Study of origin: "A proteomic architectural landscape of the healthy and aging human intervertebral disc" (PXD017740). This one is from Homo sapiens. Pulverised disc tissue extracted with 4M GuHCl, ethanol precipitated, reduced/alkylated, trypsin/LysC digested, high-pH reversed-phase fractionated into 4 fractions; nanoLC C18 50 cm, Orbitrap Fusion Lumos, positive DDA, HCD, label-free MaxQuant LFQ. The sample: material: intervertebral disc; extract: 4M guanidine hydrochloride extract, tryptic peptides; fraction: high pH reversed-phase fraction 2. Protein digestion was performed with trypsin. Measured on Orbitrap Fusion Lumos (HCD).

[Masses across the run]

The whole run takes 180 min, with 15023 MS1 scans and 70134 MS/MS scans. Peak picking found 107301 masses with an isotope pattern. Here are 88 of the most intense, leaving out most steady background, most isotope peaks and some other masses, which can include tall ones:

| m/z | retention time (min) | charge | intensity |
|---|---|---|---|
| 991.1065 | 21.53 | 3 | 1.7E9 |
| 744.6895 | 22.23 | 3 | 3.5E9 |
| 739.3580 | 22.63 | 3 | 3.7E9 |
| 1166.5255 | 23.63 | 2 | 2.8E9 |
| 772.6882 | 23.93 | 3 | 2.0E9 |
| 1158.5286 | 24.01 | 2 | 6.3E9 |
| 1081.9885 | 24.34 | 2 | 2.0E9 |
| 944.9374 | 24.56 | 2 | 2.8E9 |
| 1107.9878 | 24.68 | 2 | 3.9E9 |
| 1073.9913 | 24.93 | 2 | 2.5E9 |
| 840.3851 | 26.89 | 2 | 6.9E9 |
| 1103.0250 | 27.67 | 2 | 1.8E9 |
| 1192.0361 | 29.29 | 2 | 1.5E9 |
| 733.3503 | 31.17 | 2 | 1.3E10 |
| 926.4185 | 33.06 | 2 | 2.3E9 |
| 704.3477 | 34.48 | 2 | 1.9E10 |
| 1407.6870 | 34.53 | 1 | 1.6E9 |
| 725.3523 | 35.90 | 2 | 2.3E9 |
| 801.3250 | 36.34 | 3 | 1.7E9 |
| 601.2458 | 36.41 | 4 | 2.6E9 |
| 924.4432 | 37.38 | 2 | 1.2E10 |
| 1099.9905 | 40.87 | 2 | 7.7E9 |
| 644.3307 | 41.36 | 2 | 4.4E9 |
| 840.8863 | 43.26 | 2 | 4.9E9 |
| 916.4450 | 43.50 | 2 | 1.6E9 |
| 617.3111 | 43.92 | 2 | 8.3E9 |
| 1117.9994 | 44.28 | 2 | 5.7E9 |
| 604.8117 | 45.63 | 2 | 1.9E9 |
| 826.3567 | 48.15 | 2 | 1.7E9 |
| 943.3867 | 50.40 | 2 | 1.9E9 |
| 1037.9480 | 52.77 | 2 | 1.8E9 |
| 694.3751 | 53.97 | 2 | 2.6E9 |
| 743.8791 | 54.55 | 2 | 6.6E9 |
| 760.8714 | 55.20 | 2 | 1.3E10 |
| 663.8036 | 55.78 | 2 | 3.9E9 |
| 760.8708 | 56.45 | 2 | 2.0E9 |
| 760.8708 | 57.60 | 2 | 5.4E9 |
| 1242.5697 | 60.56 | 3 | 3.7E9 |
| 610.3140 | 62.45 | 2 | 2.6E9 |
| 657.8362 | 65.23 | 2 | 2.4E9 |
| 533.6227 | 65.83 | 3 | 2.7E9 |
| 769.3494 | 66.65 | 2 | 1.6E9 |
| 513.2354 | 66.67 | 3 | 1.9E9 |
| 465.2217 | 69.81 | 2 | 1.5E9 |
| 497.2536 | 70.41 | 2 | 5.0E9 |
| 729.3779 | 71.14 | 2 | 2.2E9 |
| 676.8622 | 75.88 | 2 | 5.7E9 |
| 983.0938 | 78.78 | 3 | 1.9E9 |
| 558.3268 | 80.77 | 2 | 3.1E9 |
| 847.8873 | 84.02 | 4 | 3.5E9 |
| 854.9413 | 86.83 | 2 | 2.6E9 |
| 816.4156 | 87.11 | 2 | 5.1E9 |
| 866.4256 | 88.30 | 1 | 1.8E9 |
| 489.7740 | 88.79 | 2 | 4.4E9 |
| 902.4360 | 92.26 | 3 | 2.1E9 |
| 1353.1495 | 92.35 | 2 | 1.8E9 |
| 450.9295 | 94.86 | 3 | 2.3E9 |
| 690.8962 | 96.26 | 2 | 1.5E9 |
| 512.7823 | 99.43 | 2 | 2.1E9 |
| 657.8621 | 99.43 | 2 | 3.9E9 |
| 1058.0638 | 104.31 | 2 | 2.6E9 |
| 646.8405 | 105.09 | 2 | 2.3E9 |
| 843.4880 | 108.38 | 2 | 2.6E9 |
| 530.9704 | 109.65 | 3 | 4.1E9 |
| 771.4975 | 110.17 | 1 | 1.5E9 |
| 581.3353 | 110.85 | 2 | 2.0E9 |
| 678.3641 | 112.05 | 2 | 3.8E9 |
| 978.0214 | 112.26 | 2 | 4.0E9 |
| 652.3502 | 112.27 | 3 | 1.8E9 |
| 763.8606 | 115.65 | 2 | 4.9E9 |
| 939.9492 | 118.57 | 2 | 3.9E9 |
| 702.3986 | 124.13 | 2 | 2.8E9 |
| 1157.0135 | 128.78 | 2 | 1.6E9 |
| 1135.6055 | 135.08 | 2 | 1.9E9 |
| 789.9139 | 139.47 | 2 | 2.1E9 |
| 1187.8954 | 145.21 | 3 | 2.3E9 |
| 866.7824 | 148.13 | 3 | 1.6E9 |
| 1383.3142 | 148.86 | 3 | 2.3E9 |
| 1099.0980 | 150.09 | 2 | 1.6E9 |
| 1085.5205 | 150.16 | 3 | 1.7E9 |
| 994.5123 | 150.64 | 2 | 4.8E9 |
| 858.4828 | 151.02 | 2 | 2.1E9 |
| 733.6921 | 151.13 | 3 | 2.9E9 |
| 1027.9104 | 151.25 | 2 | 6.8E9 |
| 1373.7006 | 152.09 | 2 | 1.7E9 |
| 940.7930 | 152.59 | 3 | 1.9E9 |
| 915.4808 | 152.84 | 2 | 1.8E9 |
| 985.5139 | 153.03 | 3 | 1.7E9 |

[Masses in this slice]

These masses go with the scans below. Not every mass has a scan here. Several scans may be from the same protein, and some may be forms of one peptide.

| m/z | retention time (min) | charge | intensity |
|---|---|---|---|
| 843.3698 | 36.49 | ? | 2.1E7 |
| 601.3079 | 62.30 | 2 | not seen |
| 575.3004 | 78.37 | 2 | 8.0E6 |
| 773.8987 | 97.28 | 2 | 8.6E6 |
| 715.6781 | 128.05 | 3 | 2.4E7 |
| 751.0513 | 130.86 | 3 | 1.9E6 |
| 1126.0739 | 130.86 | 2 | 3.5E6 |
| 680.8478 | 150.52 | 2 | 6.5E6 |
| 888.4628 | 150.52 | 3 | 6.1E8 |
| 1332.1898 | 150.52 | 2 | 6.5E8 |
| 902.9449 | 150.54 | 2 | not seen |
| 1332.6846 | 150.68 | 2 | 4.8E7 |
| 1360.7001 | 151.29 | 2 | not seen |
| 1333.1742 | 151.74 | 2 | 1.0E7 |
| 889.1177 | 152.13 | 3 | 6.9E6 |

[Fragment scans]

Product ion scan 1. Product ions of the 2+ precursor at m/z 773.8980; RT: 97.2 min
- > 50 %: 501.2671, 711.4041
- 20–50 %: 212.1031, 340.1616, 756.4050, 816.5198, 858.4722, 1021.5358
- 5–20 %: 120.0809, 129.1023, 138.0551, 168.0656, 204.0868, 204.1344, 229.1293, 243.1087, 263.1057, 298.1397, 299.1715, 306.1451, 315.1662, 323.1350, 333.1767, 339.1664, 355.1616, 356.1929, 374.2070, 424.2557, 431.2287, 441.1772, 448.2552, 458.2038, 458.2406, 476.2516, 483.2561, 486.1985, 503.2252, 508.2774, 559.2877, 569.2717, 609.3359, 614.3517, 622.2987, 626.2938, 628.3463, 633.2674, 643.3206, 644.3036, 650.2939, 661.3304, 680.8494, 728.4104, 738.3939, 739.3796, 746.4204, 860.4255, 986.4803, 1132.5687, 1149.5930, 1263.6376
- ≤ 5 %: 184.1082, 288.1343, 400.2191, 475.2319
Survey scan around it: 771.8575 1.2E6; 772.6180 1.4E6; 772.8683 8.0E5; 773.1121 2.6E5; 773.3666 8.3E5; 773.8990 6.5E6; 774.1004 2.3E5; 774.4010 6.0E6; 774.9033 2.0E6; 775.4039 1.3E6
Matches: {"VSPNQYFPLPAEGK": "high"}
Source protein: Target of Nesh-SH3 (ABI3BP, Q7Z7G0)
Fragment annotation: 120.0809 imm F; 129.1023 y1-H2O; 184.1082 internal-PN-CO; 204.1344 y2; 212.1031 internal-PN; 243.1087 internal-NQ; 298.1397 internal-PAE; 315.1662 y3-H2O; 333.1767 y3; 340.1616 internal-PNQ; 355.1616 internal-PAEG; 483.2561 y5-H2O; 501.2671 y5; 503.2252 internal-PNQY; 508.2774 internal-PLPAE; 614.3517 y6; 650.2939 internal-PNQYF; 680.8494 y12++; 711.4041 y7; 858.4722 y8; 1021.5358 y9; 1132.5687 y10-NH3; 1149.5930 y10; 1263.6376 y11

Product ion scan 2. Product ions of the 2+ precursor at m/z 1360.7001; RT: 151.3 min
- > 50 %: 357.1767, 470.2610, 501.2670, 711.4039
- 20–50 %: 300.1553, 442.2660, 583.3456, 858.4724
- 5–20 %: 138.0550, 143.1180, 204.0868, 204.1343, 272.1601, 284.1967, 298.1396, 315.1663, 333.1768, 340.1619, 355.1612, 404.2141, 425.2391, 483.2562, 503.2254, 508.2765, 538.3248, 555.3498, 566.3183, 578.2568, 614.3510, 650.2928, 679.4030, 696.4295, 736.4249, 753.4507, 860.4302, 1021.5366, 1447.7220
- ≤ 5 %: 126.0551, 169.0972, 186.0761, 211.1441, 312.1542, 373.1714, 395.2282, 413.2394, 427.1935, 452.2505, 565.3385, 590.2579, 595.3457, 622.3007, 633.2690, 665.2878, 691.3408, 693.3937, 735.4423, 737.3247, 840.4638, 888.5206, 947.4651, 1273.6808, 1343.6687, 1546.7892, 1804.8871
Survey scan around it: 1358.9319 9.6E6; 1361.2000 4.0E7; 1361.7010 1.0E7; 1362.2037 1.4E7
Relative to scan 1, the neutral mass is about 1173.60 Da heavier. Shared peaks include scan 1's y2, y3, y5, y6, y7, y8 and y9.
Matches: {"(+57.02)-LEGLLLGYGSNVSPNQYFPLPAEGK": "medium"}
Source protein: Target of Nesh-SH3 (ABI3BP, Q7Z7G0), if the peptide is right
Fragment annotation: 143.1180 a1; 169.0972 internal-PA; 204.1343 y2; 211.1441 internal-PL; 272.1601 a2; 284.1967 internal-GLL; 298.1396 internal-PAE; 300.1553 b2; 315.1663 y3-H2O; 333.1768 y3; 340.1619 internal-PNQ; 355.1612 internal-PAEG; 357.1767 b3; 404.2141 y4; 413.2394 internal-EGLL; 427.1935 internal-SPNQ; 442.2660 a4; 452.2505 b4-H2O; 470.2610 b4; 483.2562 y5-H2O; 501.2670 y5; 503.2254 internal-PNQY; 508.2765 internal-PLPAE; 555.3498 a5; 565.3385 b5-H2O; 583.3456 b5; 614.3510 y6; 650.2928 internal-PNQYF; 693.3937 y7-H2O; 696.4295 b6; 711.4039 y7; 735.4423 b7-H2O; 753.4507 b7; 840.4638 y8-H2O; 858.4724 y8; 1021.5366 y9; 1273.6808 b12; 1447.7220 y13; 1546.7892 y14; 1804.8871 y17

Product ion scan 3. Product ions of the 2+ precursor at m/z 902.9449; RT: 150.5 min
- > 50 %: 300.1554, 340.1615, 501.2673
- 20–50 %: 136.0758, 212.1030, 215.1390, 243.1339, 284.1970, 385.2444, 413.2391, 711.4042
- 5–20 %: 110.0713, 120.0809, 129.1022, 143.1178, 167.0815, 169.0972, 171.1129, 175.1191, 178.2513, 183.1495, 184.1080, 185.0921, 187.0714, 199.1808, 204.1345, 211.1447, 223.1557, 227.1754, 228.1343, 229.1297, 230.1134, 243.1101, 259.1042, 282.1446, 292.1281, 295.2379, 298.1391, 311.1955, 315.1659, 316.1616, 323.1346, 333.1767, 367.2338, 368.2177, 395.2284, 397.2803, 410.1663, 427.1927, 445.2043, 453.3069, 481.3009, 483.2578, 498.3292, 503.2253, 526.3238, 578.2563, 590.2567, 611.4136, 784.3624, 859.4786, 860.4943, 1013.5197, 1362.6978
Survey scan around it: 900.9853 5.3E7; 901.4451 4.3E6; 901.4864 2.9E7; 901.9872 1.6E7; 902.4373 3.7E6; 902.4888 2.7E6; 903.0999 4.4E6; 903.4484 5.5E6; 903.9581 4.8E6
Relative to scan 1, the neutral mass is about 258.09 Da heavier. Shared peaks include that scan's y2, y3, y5 and y7.
Matches: {"GSNVSPNQYFPLPAEGK": "fairly high"}
Source protein: Target of Nesh-SH3 (ABI3BP, Q7Z7G0)
Fragment annotation: 120.0809 imm F; 129.1022 y1-H2O; 136.0758 imm Y; 204.1345 y2; 259.1042 b3; 298.1391 internal-PAE; 315.1659 y3-H2O; 333.1767 y3; 340.1615 b4-H2O; 427.1927 b5-H2O; 445.2043 b5; 483.2578 y5-H2O; 501.2673 y5; 503.2253 internal-PNQY; 711.4042 y7; 784.3624 b8

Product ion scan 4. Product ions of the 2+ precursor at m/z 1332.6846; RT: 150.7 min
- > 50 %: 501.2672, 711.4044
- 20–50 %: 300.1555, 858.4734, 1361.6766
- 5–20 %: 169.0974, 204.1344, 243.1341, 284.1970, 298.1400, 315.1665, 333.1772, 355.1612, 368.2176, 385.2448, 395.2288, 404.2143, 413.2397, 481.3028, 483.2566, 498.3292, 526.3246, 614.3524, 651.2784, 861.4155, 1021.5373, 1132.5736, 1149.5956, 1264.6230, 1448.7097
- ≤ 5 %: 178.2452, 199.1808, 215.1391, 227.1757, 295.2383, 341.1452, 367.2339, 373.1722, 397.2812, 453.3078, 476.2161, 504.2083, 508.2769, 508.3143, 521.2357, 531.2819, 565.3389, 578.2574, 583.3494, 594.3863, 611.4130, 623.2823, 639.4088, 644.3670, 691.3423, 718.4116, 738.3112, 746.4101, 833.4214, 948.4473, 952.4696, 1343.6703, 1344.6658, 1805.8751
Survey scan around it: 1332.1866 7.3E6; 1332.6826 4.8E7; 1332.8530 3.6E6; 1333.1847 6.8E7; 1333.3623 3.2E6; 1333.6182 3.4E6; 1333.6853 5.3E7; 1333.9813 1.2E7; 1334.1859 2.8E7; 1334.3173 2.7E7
Against scan 3, this peptide measures about 859.48 Da heavier. The peaks in common include scan 3's y2, y3, y5 and y7.
Matches: {"LEGLLLGYGSNVSPN(+0.98)QYFPLPAEGK": "high"}
Source protein: Target of Nesh-SH3 (ABI3BP, Q7Z7G0)
Fragment annotation: 169.0974 internal-PA; 199.1808 internal-LL-CO; 204.1344 y2; 215.1391 a2; 227.1757 internal-LL; 243.1341 b2; 284.1970 internal-GLL; 298.1400 internal-PAE; 300.1555 b3; 315.1665 y3-H2O; 333.1772 y3; 341.1452 internal-PN(+0.98)Q; 355.1612 internal-PAEG; 385.2448 a4; 395.2288 b4-H2O; 397.2812 internal-GLLL; 404.2143 y4; 413.2397 b4; 483.2566 y5-H2O; 498.3292 a5; 501.2672 y5; 504.2083 internal-PN(+0.98)QY; 508.2769 internal-PLPAE; 508.3143 b5-H2O; 526.3246 b5; 611.4130 a6; 614.3524 y6; 639.4088 b6; 651.2784 internal-PN(+0.98)QYF; 711.4044 y7; 858.4734 y8; 1021.5373 y9; 1132.5736 y10-NH3; 1149.5956 y10; 1264.6230 y11; 1343.6703 y12-H2O; 1344.6658 y12-H2O iso1; 1361.6766 y12; 1448.7097 y13; 1805.8751 y17

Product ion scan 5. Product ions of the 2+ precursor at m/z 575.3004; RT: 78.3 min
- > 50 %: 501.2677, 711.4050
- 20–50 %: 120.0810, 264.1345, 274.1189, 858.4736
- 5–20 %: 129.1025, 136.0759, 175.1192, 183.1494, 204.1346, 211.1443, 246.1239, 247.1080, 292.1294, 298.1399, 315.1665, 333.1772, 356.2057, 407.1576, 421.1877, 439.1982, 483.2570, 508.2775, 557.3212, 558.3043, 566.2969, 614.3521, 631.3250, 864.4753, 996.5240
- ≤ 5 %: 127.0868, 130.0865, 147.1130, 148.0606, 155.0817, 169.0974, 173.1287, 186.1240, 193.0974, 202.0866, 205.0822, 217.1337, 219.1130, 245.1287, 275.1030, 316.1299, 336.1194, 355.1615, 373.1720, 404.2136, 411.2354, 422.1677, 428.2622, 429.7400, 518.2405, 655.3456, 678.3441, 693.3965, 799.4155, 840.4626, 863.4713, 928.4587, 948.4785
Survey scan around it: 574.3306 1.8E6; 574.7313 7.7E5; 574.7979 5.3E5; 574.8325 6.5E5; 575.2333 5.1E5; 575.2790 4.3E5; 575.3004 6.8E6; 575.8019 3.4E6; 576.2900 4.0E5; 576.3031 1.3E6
Relative to scan 1, the neutral mass is about 397.20 Da lighter. The peaks in common include scan 1's y2, y3, y5, y6, y7 and y8.
Matches: {"QYFPLPAEGK": "high"}
Source protein: Target of Nesh-SH3 (ABI3BP, Q7Z7G0)
Fragment annotation: 120.0810 imm F; 129.1025 y1-H2O; 130.0865 y1-NH3; 136.0759 imm Y; 147.1130 y1; 169.0974 internal-PA; 183.1494 internal-PL-CO; 186.1240 y2-H2O; 204.1346 y2; 211.1443 internal-PL; 217.1337 internal-FP-CO; 245.1287 internal-FP; 264.1345 a2; 274.1189 b2-H2O; 275.1030 b2-NH3; 292.1294 b2; 298.1399 internal-PAE; 315.1665 y3-H2O; 333.1772 y3; 355.1615 internal-PAEG; 356.2057 y7++; 404.2136 y4; 421.1877 b3-H2O; 422.1677 b3-NH3; 429.7400 y8++; 439.1982 b3; 483.2570 y5-H2O; 501.2677 y5; 508.2775 internal-PLPAE; 518.2405 b4-H2O; 566.2969 precursor-H2O++; 614.3521 y6; 631.3250 b5-H2O; 693.3965 y7-H2O; 711.4050 y7; 799.4155 b7-H2O; 840.4626 y8-H2O; 858.4736 y8; 928.4587 b8-H2O

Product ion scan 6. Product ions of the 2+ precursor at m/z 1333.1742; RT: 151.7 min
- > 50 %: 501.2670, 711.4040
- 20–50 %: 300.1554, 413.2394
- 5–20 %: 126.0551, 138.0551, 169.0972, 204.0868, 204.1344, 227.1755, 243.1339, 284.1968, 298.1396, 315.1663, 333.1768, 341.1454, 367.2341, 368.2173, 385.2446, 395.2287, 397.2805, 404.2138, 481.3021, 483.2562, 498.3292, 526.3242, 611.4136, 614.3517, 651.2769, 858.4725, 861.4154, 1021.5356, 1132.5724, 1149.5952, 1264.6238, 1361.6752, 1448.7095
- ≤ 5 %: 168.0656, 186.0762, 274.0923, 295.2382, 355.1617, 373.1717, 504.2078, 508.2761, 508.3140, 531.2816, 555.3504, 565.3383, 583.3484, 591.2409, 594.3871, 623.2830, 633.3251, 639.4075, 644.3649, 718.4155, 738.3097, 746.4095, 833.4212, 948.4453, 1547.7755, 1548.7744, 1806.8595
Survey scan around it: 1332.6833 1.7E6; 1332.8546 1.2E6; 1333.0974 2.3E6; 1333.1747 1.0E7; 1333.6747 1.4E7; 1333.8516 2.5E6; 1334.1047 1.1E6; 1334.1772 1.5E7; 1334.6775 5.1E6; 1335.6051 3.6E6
Against scan 4, this peptide measures about 0.98 Da heavier. Shared peaks include that scan's y6, y7, y8, y9, y10, y11, y12 and y13. Moved by the same mass: that scan's y17 to 1806.8595.
Matches: {"LEGLLLGYGSN(+0.98)VSPN(+0.98)QYFPLPAEGK": "fairly high"}
Source protein: Target of Nesh-SH3 (ABI3BP, Q7Z7G0)
Fragment annotation: 169.0972 internal-PA; 204.1344 y2; 227.1755 internal-LL; 243.1339 b2; 284.1968 internal-GLL; 298.1396 internal-PAE; 300.1554 b3; 315.1663 y3-H2O; 333.1768 y3; 341.1454 internal-PN(+0.98)Q; 355.1617 internal-PAEG; 385.2446 a4; 395.2287 b4-H2O; 397.2805 internal-GLLL; 404.2138 y4; 413.2394 b4; 483.2562 y5-H2O; 498.3292 a5; 501.2670 y5; 504.2078 internal-PN(+0.98)QY; 508.2761 internal-PLPAE; 508.3140 b5-H2O; 526.3242 b5; 611.4136 a6; 614.3517 y6; 639.4075 b6; 651.2769 internal-PN(+0.98)QYF; 711.4040 y7; 858.4725 y8; 1021.5356 y9; 1132.5724 y10-NH3; 1149.5952 y10; 1264.6238 y11; 1361.6752 y12; 1448.7095 y13; 1547.7755 y14; 1548.7744 y14 iso1; 1806.8595 y17

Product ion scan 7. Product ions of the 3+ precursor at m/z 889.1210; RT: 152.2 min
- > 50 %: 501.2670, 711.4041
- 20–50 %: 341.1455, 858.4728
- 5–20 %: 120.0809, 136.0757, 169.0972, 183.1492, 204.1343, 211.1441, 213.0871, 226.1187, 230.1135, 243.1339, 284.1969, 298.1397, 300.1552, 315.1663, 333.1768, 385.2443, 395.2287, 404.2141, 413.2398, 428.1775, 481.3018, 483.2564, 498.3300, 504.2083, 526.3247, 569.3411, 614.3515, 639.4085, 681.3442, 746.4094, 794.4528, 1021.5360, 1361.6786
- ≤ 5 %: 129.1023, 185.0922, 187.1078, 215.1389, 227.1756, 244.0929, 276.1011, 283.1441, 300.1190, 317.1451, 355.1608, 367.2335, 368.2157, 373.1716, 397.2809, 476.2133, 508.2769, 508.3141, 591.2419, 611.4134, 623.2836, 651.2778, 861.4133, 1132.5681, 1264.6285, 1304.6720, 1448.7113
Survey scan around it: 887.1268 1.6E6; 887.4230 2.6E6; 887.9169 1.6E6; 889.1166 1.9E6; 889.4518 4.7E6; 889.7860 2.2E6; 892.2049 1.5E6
The same neutral mass as scan 6, at another charge and at about the same time. Shared peaks include that scan's y5, y6, y7, y8, y9, y11, y12 and y13.
Matches: {"LEGLLLGYGSN(+0.98)VSPN(+0.98)QYFPLPAEGK": "low", "LEGLLLGYGSN(+0.98)VSPNQ(+0.98)YFPLPAEGK": "very low", "LEGLLLGYGSNVSPN(+0.98)QYFPLPAEGK picked at isotope +1": "very low"}
Source protein: Target of Nesh-SH3 (ABI3BP, Q7Z7G0)
Fragment annotation (first sequence): 120.0809 imm F; 129.1023 y1-H2O; 136.0757 imm Y; 169.0972 internal-PA; 183.1492 internal-PL-CO; 185.0922 internal-SP; 187.1078 y2-NH3; 204.1343 y2; 211.1441 internal-PL; 213.0871 internal-PN(+0.98); 215.1389 a2; 227.1756 internal-LL; 243.1339 b2; 244.0929 internal-N(+0.98)Q; 284.1969 internal-GLL; 298.1397 internal-PAE; 300.1190 internal-SPN(+0.98); 300.1552 b3; 315.1663 y3-H2O; 333.1768 y3; 341.1455 internal-PN(+0.98)Q; 355.1608 internal-PAEG; 385.2443 a4; 395.2287 b4-H2O; 397.2809 internal-GLLL; 404.2141 y4; 413.2398 b4; 428.1775 internal-SPN(+0.98)Q; 483.2564 y5-H2O; 498.3300 a5; 501.2670 y5; 504.2083 internal-PN(+0.98)QY; 508.2769 internal-PLPAE; 508.3141 b5-H2O; 526.3247 b5; 611.4134 a6; 614.3515 y6; 639.4085 b6; 651.2778 internal-PN(+0.98)QYF; 681.3442 y12++; 711.4041 y7; 858.4728 y8; 1021.5360 y9; 1132.5681 y10-NH3; 1264.6285 y11; 1304.6720 b13; 1361.6786 y12; 1448.7113 y13

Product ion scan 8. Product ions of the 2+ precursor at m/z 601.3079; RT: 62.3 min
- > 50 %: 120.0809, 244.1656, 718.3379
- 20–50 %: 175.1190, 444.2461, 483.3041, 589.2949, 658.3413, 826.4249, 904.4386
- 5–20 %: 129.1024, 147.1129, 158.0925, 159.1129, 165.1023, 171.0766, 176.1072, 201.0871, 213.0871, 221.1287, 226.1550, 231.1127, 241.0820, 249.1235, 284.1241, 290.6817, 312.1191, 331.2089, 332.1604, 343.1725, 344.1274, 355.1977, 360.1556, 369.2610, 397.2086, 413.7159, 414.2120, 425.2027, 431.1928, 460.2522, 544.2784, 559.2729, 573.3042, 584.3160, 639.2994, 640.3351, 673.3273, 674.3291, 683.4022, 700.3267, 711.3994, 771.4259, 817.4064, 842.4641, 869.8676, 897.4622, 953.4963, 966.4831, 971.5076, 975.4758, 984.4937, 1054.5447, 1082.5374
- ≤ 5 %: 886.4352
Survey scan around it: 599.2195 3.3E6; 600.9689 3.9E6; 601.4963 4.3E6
Matches: {"FTE(-18.01)AIVDAEPK": "low", "FT(-18.01)EAIVDAEPK": "low"}
The doubt is over which residue is modified.
Source protein: Target of Nesh-SH3 (ABI3BP, Q7Z7G0)
Fragment annotation (first sequence): 120.0809 imm F; 129.1024 y1-H2O; 147.1129 y1; 221.1287 a2; 226.1550 y2-H2O; 231.1127 b2-H2O; 244.1656 y2; 249.1235 b2; 284.1241 internal-TE(-18.01)A; 332.1604 a3; 355.1977 y3-H2O; 360.1556 b3; 397.2086 internal-TE(-18.01)AI; 431.1928 b4; 444.2461 y4; 544.2784 b5; 559.2729 y5; 640.3351 y6-H2O; 658.3413 y6; 771.4259 y7; 842.4641 y8; 953.4963 y9; 1054.5447 y10

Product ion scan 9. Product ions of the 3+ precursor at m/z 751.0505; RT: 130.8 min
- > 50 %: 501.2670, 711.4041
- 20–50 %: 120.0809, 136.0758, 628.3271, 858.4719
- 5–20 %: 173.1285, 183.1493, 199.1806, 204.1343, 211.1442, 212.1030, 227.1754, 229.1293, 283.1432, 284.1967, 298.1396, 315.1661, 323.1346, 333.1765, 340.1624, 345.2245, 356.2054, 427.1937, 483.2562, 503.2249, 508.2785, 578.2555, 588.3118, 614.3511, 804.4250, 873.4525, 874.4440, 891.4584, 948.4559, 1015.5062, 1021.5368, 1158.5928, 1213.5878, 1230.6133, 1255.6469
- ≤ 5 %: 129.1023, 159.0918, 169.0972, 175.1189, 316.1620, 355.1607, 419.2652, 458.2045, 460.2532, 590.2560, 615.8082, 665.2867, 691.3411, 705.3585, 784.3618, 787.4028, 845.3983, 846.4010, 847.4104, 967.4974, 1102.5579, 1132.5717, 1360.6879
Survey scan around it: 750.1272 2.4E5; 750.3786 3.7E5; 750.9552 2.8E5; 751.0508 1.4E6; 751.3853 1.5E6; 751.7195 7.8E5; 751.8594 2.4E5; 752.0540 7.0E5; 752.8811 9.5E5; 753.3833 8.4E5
Relative to scan 3, the neutral mass is about 446.25 Da heavier. Shared peaks include scan 3's y2, y3, y5 and y7. Shifted by that mass: scan 3's b3 to 705.3585 (b7 here), b5 to 891.4584 (b9 here), b8 to 1230.6133 (b12 here).
Matches: {"LLGYGSNVSPNQYFPLPAEGK": "high"}
Source protein: Target of Nesh-SH3 (ABI3BP, Q7Z7G0)
Fragment annotation: 120.0809 imm F; 129.1023 y1-H2O; 136.0758 imm Y; 169.0972 internal-PA; 183.1493 internal-PL-CO; 199.1806 a2; 204.1343 y2; 211.1442 internal-PL; 212.1030 internal-PN; 227.1754 b2; 284.1967 b3; 298.1396 internal-PAE; 315.1661 y3-H2O; 333.1765 y3; 340.1624 internal-PNQ; 355.1607 internal-PAEG; 356.2054 y7++; 427.1937 internal-SPNQ; 483.2562 y5-H2O; 501.2670 y5; 503.2249 internal-PNQY; 508.2785 internal-PLPAE; 614.3511 y6; 705.3585 b7; 711.4041 y7; 787.4028 b8-NH3; 804.4250 b8; 858.4719 y8; 873.4525 b9-H2O; 874.4440 y16++; 891.4584 b9; 1021.5368 y9; 1102.5579 b11; 1132.5717 y10-NH3; 1213.5878 b12-NH3; 1230.6133 b12; 1360.6879 y12

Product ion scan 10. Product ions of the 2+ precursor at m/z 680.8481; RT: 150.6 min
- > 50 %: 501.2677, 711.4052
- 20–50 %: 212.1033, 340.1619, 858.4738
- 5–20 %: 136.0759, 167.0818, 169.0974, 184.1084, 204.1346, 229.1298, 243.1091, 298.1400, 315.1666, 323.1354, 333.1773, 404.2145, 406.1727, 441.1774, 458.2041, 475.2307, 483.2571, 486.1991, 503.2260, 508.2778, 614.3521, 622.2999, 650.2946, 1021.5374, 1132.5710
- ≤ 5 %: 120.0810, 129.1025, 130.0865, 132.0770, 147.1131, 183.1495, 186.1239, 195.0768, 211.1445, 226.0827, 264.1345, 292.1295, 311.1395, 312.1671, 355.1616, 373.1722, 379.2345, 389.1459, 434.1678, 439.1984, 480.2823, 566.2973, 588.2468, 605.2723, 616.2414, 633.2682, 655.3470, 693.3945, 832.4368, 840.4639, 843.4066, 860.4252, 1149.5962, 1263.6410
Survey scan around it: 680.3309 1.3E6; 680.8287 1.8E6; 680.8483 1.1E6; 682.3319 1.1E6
Relative to scan 1, the neutral mass is about 186.10 Da lighter. Shared peaks include that scan's y3, y5, y6, y7, y8, y9, y10 and y11.
Matches: {"PNQYFPLPAEGK": "high"}
Source protein: Target of Nesh-SH3 (ABI3BP, Q7Z7G0)
Fragment annotation: 120.0810 imm F; 129.1025 y1-H2O; 130.0865 y1-NH3; 136.0759 imm Y; 147.1131 y1; 169.0974 internal-PA; 183.1495 internal-PL-CO; 184.1084 a2; 186.1239 y2-H2O; 195.0768 b2-NH3; 204.1346 y2; 211.1445 internal-PL; 212.1033 b2; 243.1091 internal-NQ; 264.1345 internal-QY-CO; 292.1295 internal-QY; 298.1400 internal-PAE; 311.1395 internal-YF; 312.1671 a3; 315.1666 y3-H2O; 323.1354 b3-NH3; 333.1773 y3; 340.1619 b3; 355.1616 internal-PAEG; 379.2345 internal-PLPA; 404.2145 y4; 406.1727 internal-NQY; 439.1984 internal-QYF; 475.2307 a4; 483.2571 y5-H2O; 486.1991 b4-NH3; 501.2677 y5; 503.2260 b4; 508.2778 internal-PLPAE; 566.2973 y10-H2O++; 614.3521 y6; 622.2999 a5; 633.2682 b5-NH3; 650.2946 b5; 693.3945 y7-H2O; 711.4052 y7; 832.4368 a7; 840.4639 y8-H2O; 843.4066 b7-NH3; 858.4738 y8; 860.4252 b7; 1021.5374 y9; 1132.5710 y10-NH3; 1149.5962 y10; 1263.6410 y11

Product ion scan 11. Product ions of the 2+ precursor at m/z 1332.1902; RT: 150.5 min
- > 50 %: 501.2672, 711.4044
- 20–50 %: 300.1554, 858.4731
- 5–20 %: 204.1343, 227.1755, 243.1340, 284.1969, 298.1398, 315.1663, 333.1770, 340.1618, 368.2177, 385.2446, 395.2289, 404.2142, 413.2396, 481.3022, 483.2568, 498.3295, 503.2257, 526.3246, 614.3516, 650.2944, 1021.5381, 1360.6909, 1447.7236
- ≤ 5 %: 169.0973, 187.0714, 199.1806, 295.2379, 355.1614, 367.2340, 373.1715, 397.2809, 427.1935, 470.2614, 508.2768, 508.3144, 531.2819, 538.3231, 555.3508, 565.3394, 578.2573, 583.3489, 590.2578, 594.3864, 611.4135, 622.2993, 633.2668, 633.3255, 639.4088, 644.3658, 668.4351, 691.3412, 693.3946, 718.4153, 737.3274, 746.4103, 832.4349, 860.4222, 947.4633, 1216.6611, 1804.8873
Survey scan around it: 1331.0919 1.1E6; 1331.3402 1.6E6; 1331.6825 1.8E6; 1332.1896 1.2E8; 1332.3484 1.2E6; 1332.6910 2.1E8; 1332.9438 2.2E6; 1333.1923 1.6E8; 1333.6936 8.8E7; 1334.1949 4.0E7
Against scan 4, the neutral mass is about 0.99 Da lighter. The peaks in common include scan 4's y2, y3, y4, y5, y6, y7, y8 and y9. Moved by the same mass: that scan's y12 to 1360.6909, y13 to 1447.7236, y17 to 1804.8873.
Matches: {"LEGLLLGYGSNVSPNQYFPLPAEGK": "high"}
Source protein: Target of Nesh-SH3 (ABI3BP, Q7Z7G0)
Fragment annotation: 169.0973 internal-PA; 187.0714 internal-EG; 199.1806 internal-LL-CO; 204.1343 y2; 227.1755 internal-LL; 243.1340 b2; 284.1969 internal-GLL; 298.1398 internal-PAE; 300.1554 b3; 315.1663 y3-H2O; 333.1770 y3; 340.1618 internal-PNQ; 355.1614 internal-PAEG; 385.2446 a4; 395.2289 b4-H2O; 397.2809 internal-GLLL; 404.2142 y4; 413.2396 b4; 427.1935 internal-SPNQ; 483.2568 y5-H2O; 498.3295 a5; 501.2672 y5; 503.2257 internal-PNQY; 508.2768 internal-PLPAE; 508.3144 b5-H2O; 526.3246 b5; 611.4135 a6; 614.3516 y6; 639.4088 b6; 650.2944 internal-PNQYF; 693.3946 y7-H2O; 711.4044 y7; 858.4731 y8; 1021.5381 y9; 1216.6611 b12; 1360.6909 y12; 1447.7236 y13; 1804.8873 y17

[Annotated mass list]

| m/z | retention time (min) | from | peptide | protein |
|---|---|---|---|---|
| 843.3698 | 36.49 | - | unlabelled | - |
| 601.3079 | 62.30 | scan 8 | FTE(-18.01)AIVDAEPK (site uncertain) | ABI3BP |
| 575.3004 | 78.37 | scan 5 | QYFPLPAEGK | ABI3BP |
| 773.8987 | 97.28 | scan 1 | VSPNQYFPLPAEGK | ABI3BP |
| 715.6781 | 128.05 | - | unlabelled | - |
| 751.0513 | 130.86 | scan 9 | LLGYGSNVSPNQYFPLPAEGK | ABI3BP |
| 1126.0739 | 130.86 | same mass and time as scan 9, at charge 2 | LLGYGSNVSPNQYFPLPAEGK | ABI3BP |
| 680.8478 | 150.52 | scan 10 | PNQYFPLPAEGK | ABI3BP |
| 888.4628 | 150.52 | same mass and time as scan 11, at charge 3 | LEGLLLGYGSNVSPNQYFPLPAEGK | ABI3BP |
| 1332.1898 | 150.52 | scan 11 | LEGLLLGYGSNVSPNQYFPLPAEGK | ABI3BP |
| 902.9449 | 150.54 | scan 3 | GSNVSPNQYFPLPAEGK | ABI3BP |
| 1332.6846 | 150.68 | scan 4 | LEGLLLGYGSNVSPN(+0.98)QYFPLPAEGK | ABI3BP |
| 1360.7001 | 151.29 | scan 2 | (+57.02)-LEGLLLGYGSNVSPNQYFPLPAEGK (uncertain) | ABI3BP, if the peptide is right |
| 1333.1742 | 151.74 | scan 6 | LEGLLLGYGSN(+0.98)VSPN(+0.98)QYFPLPAEGK | ABI3BP |
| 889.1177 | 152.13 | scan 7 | LEGLLLGYGSN(+0.98)VSPN(+0.98)QYFPLPAEGK (modification uncertain) | ABI3BP |

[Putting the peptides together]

- Scans 1, 3, 4, 5, 6, 7, 8, 9, 10 and 11: 7 peptides of Target of Nesh-SH3 (ABI3BP, Q7Z7G0). These scans cover residues 56-91 of its 1068 residues. Scan 2 may belong here too.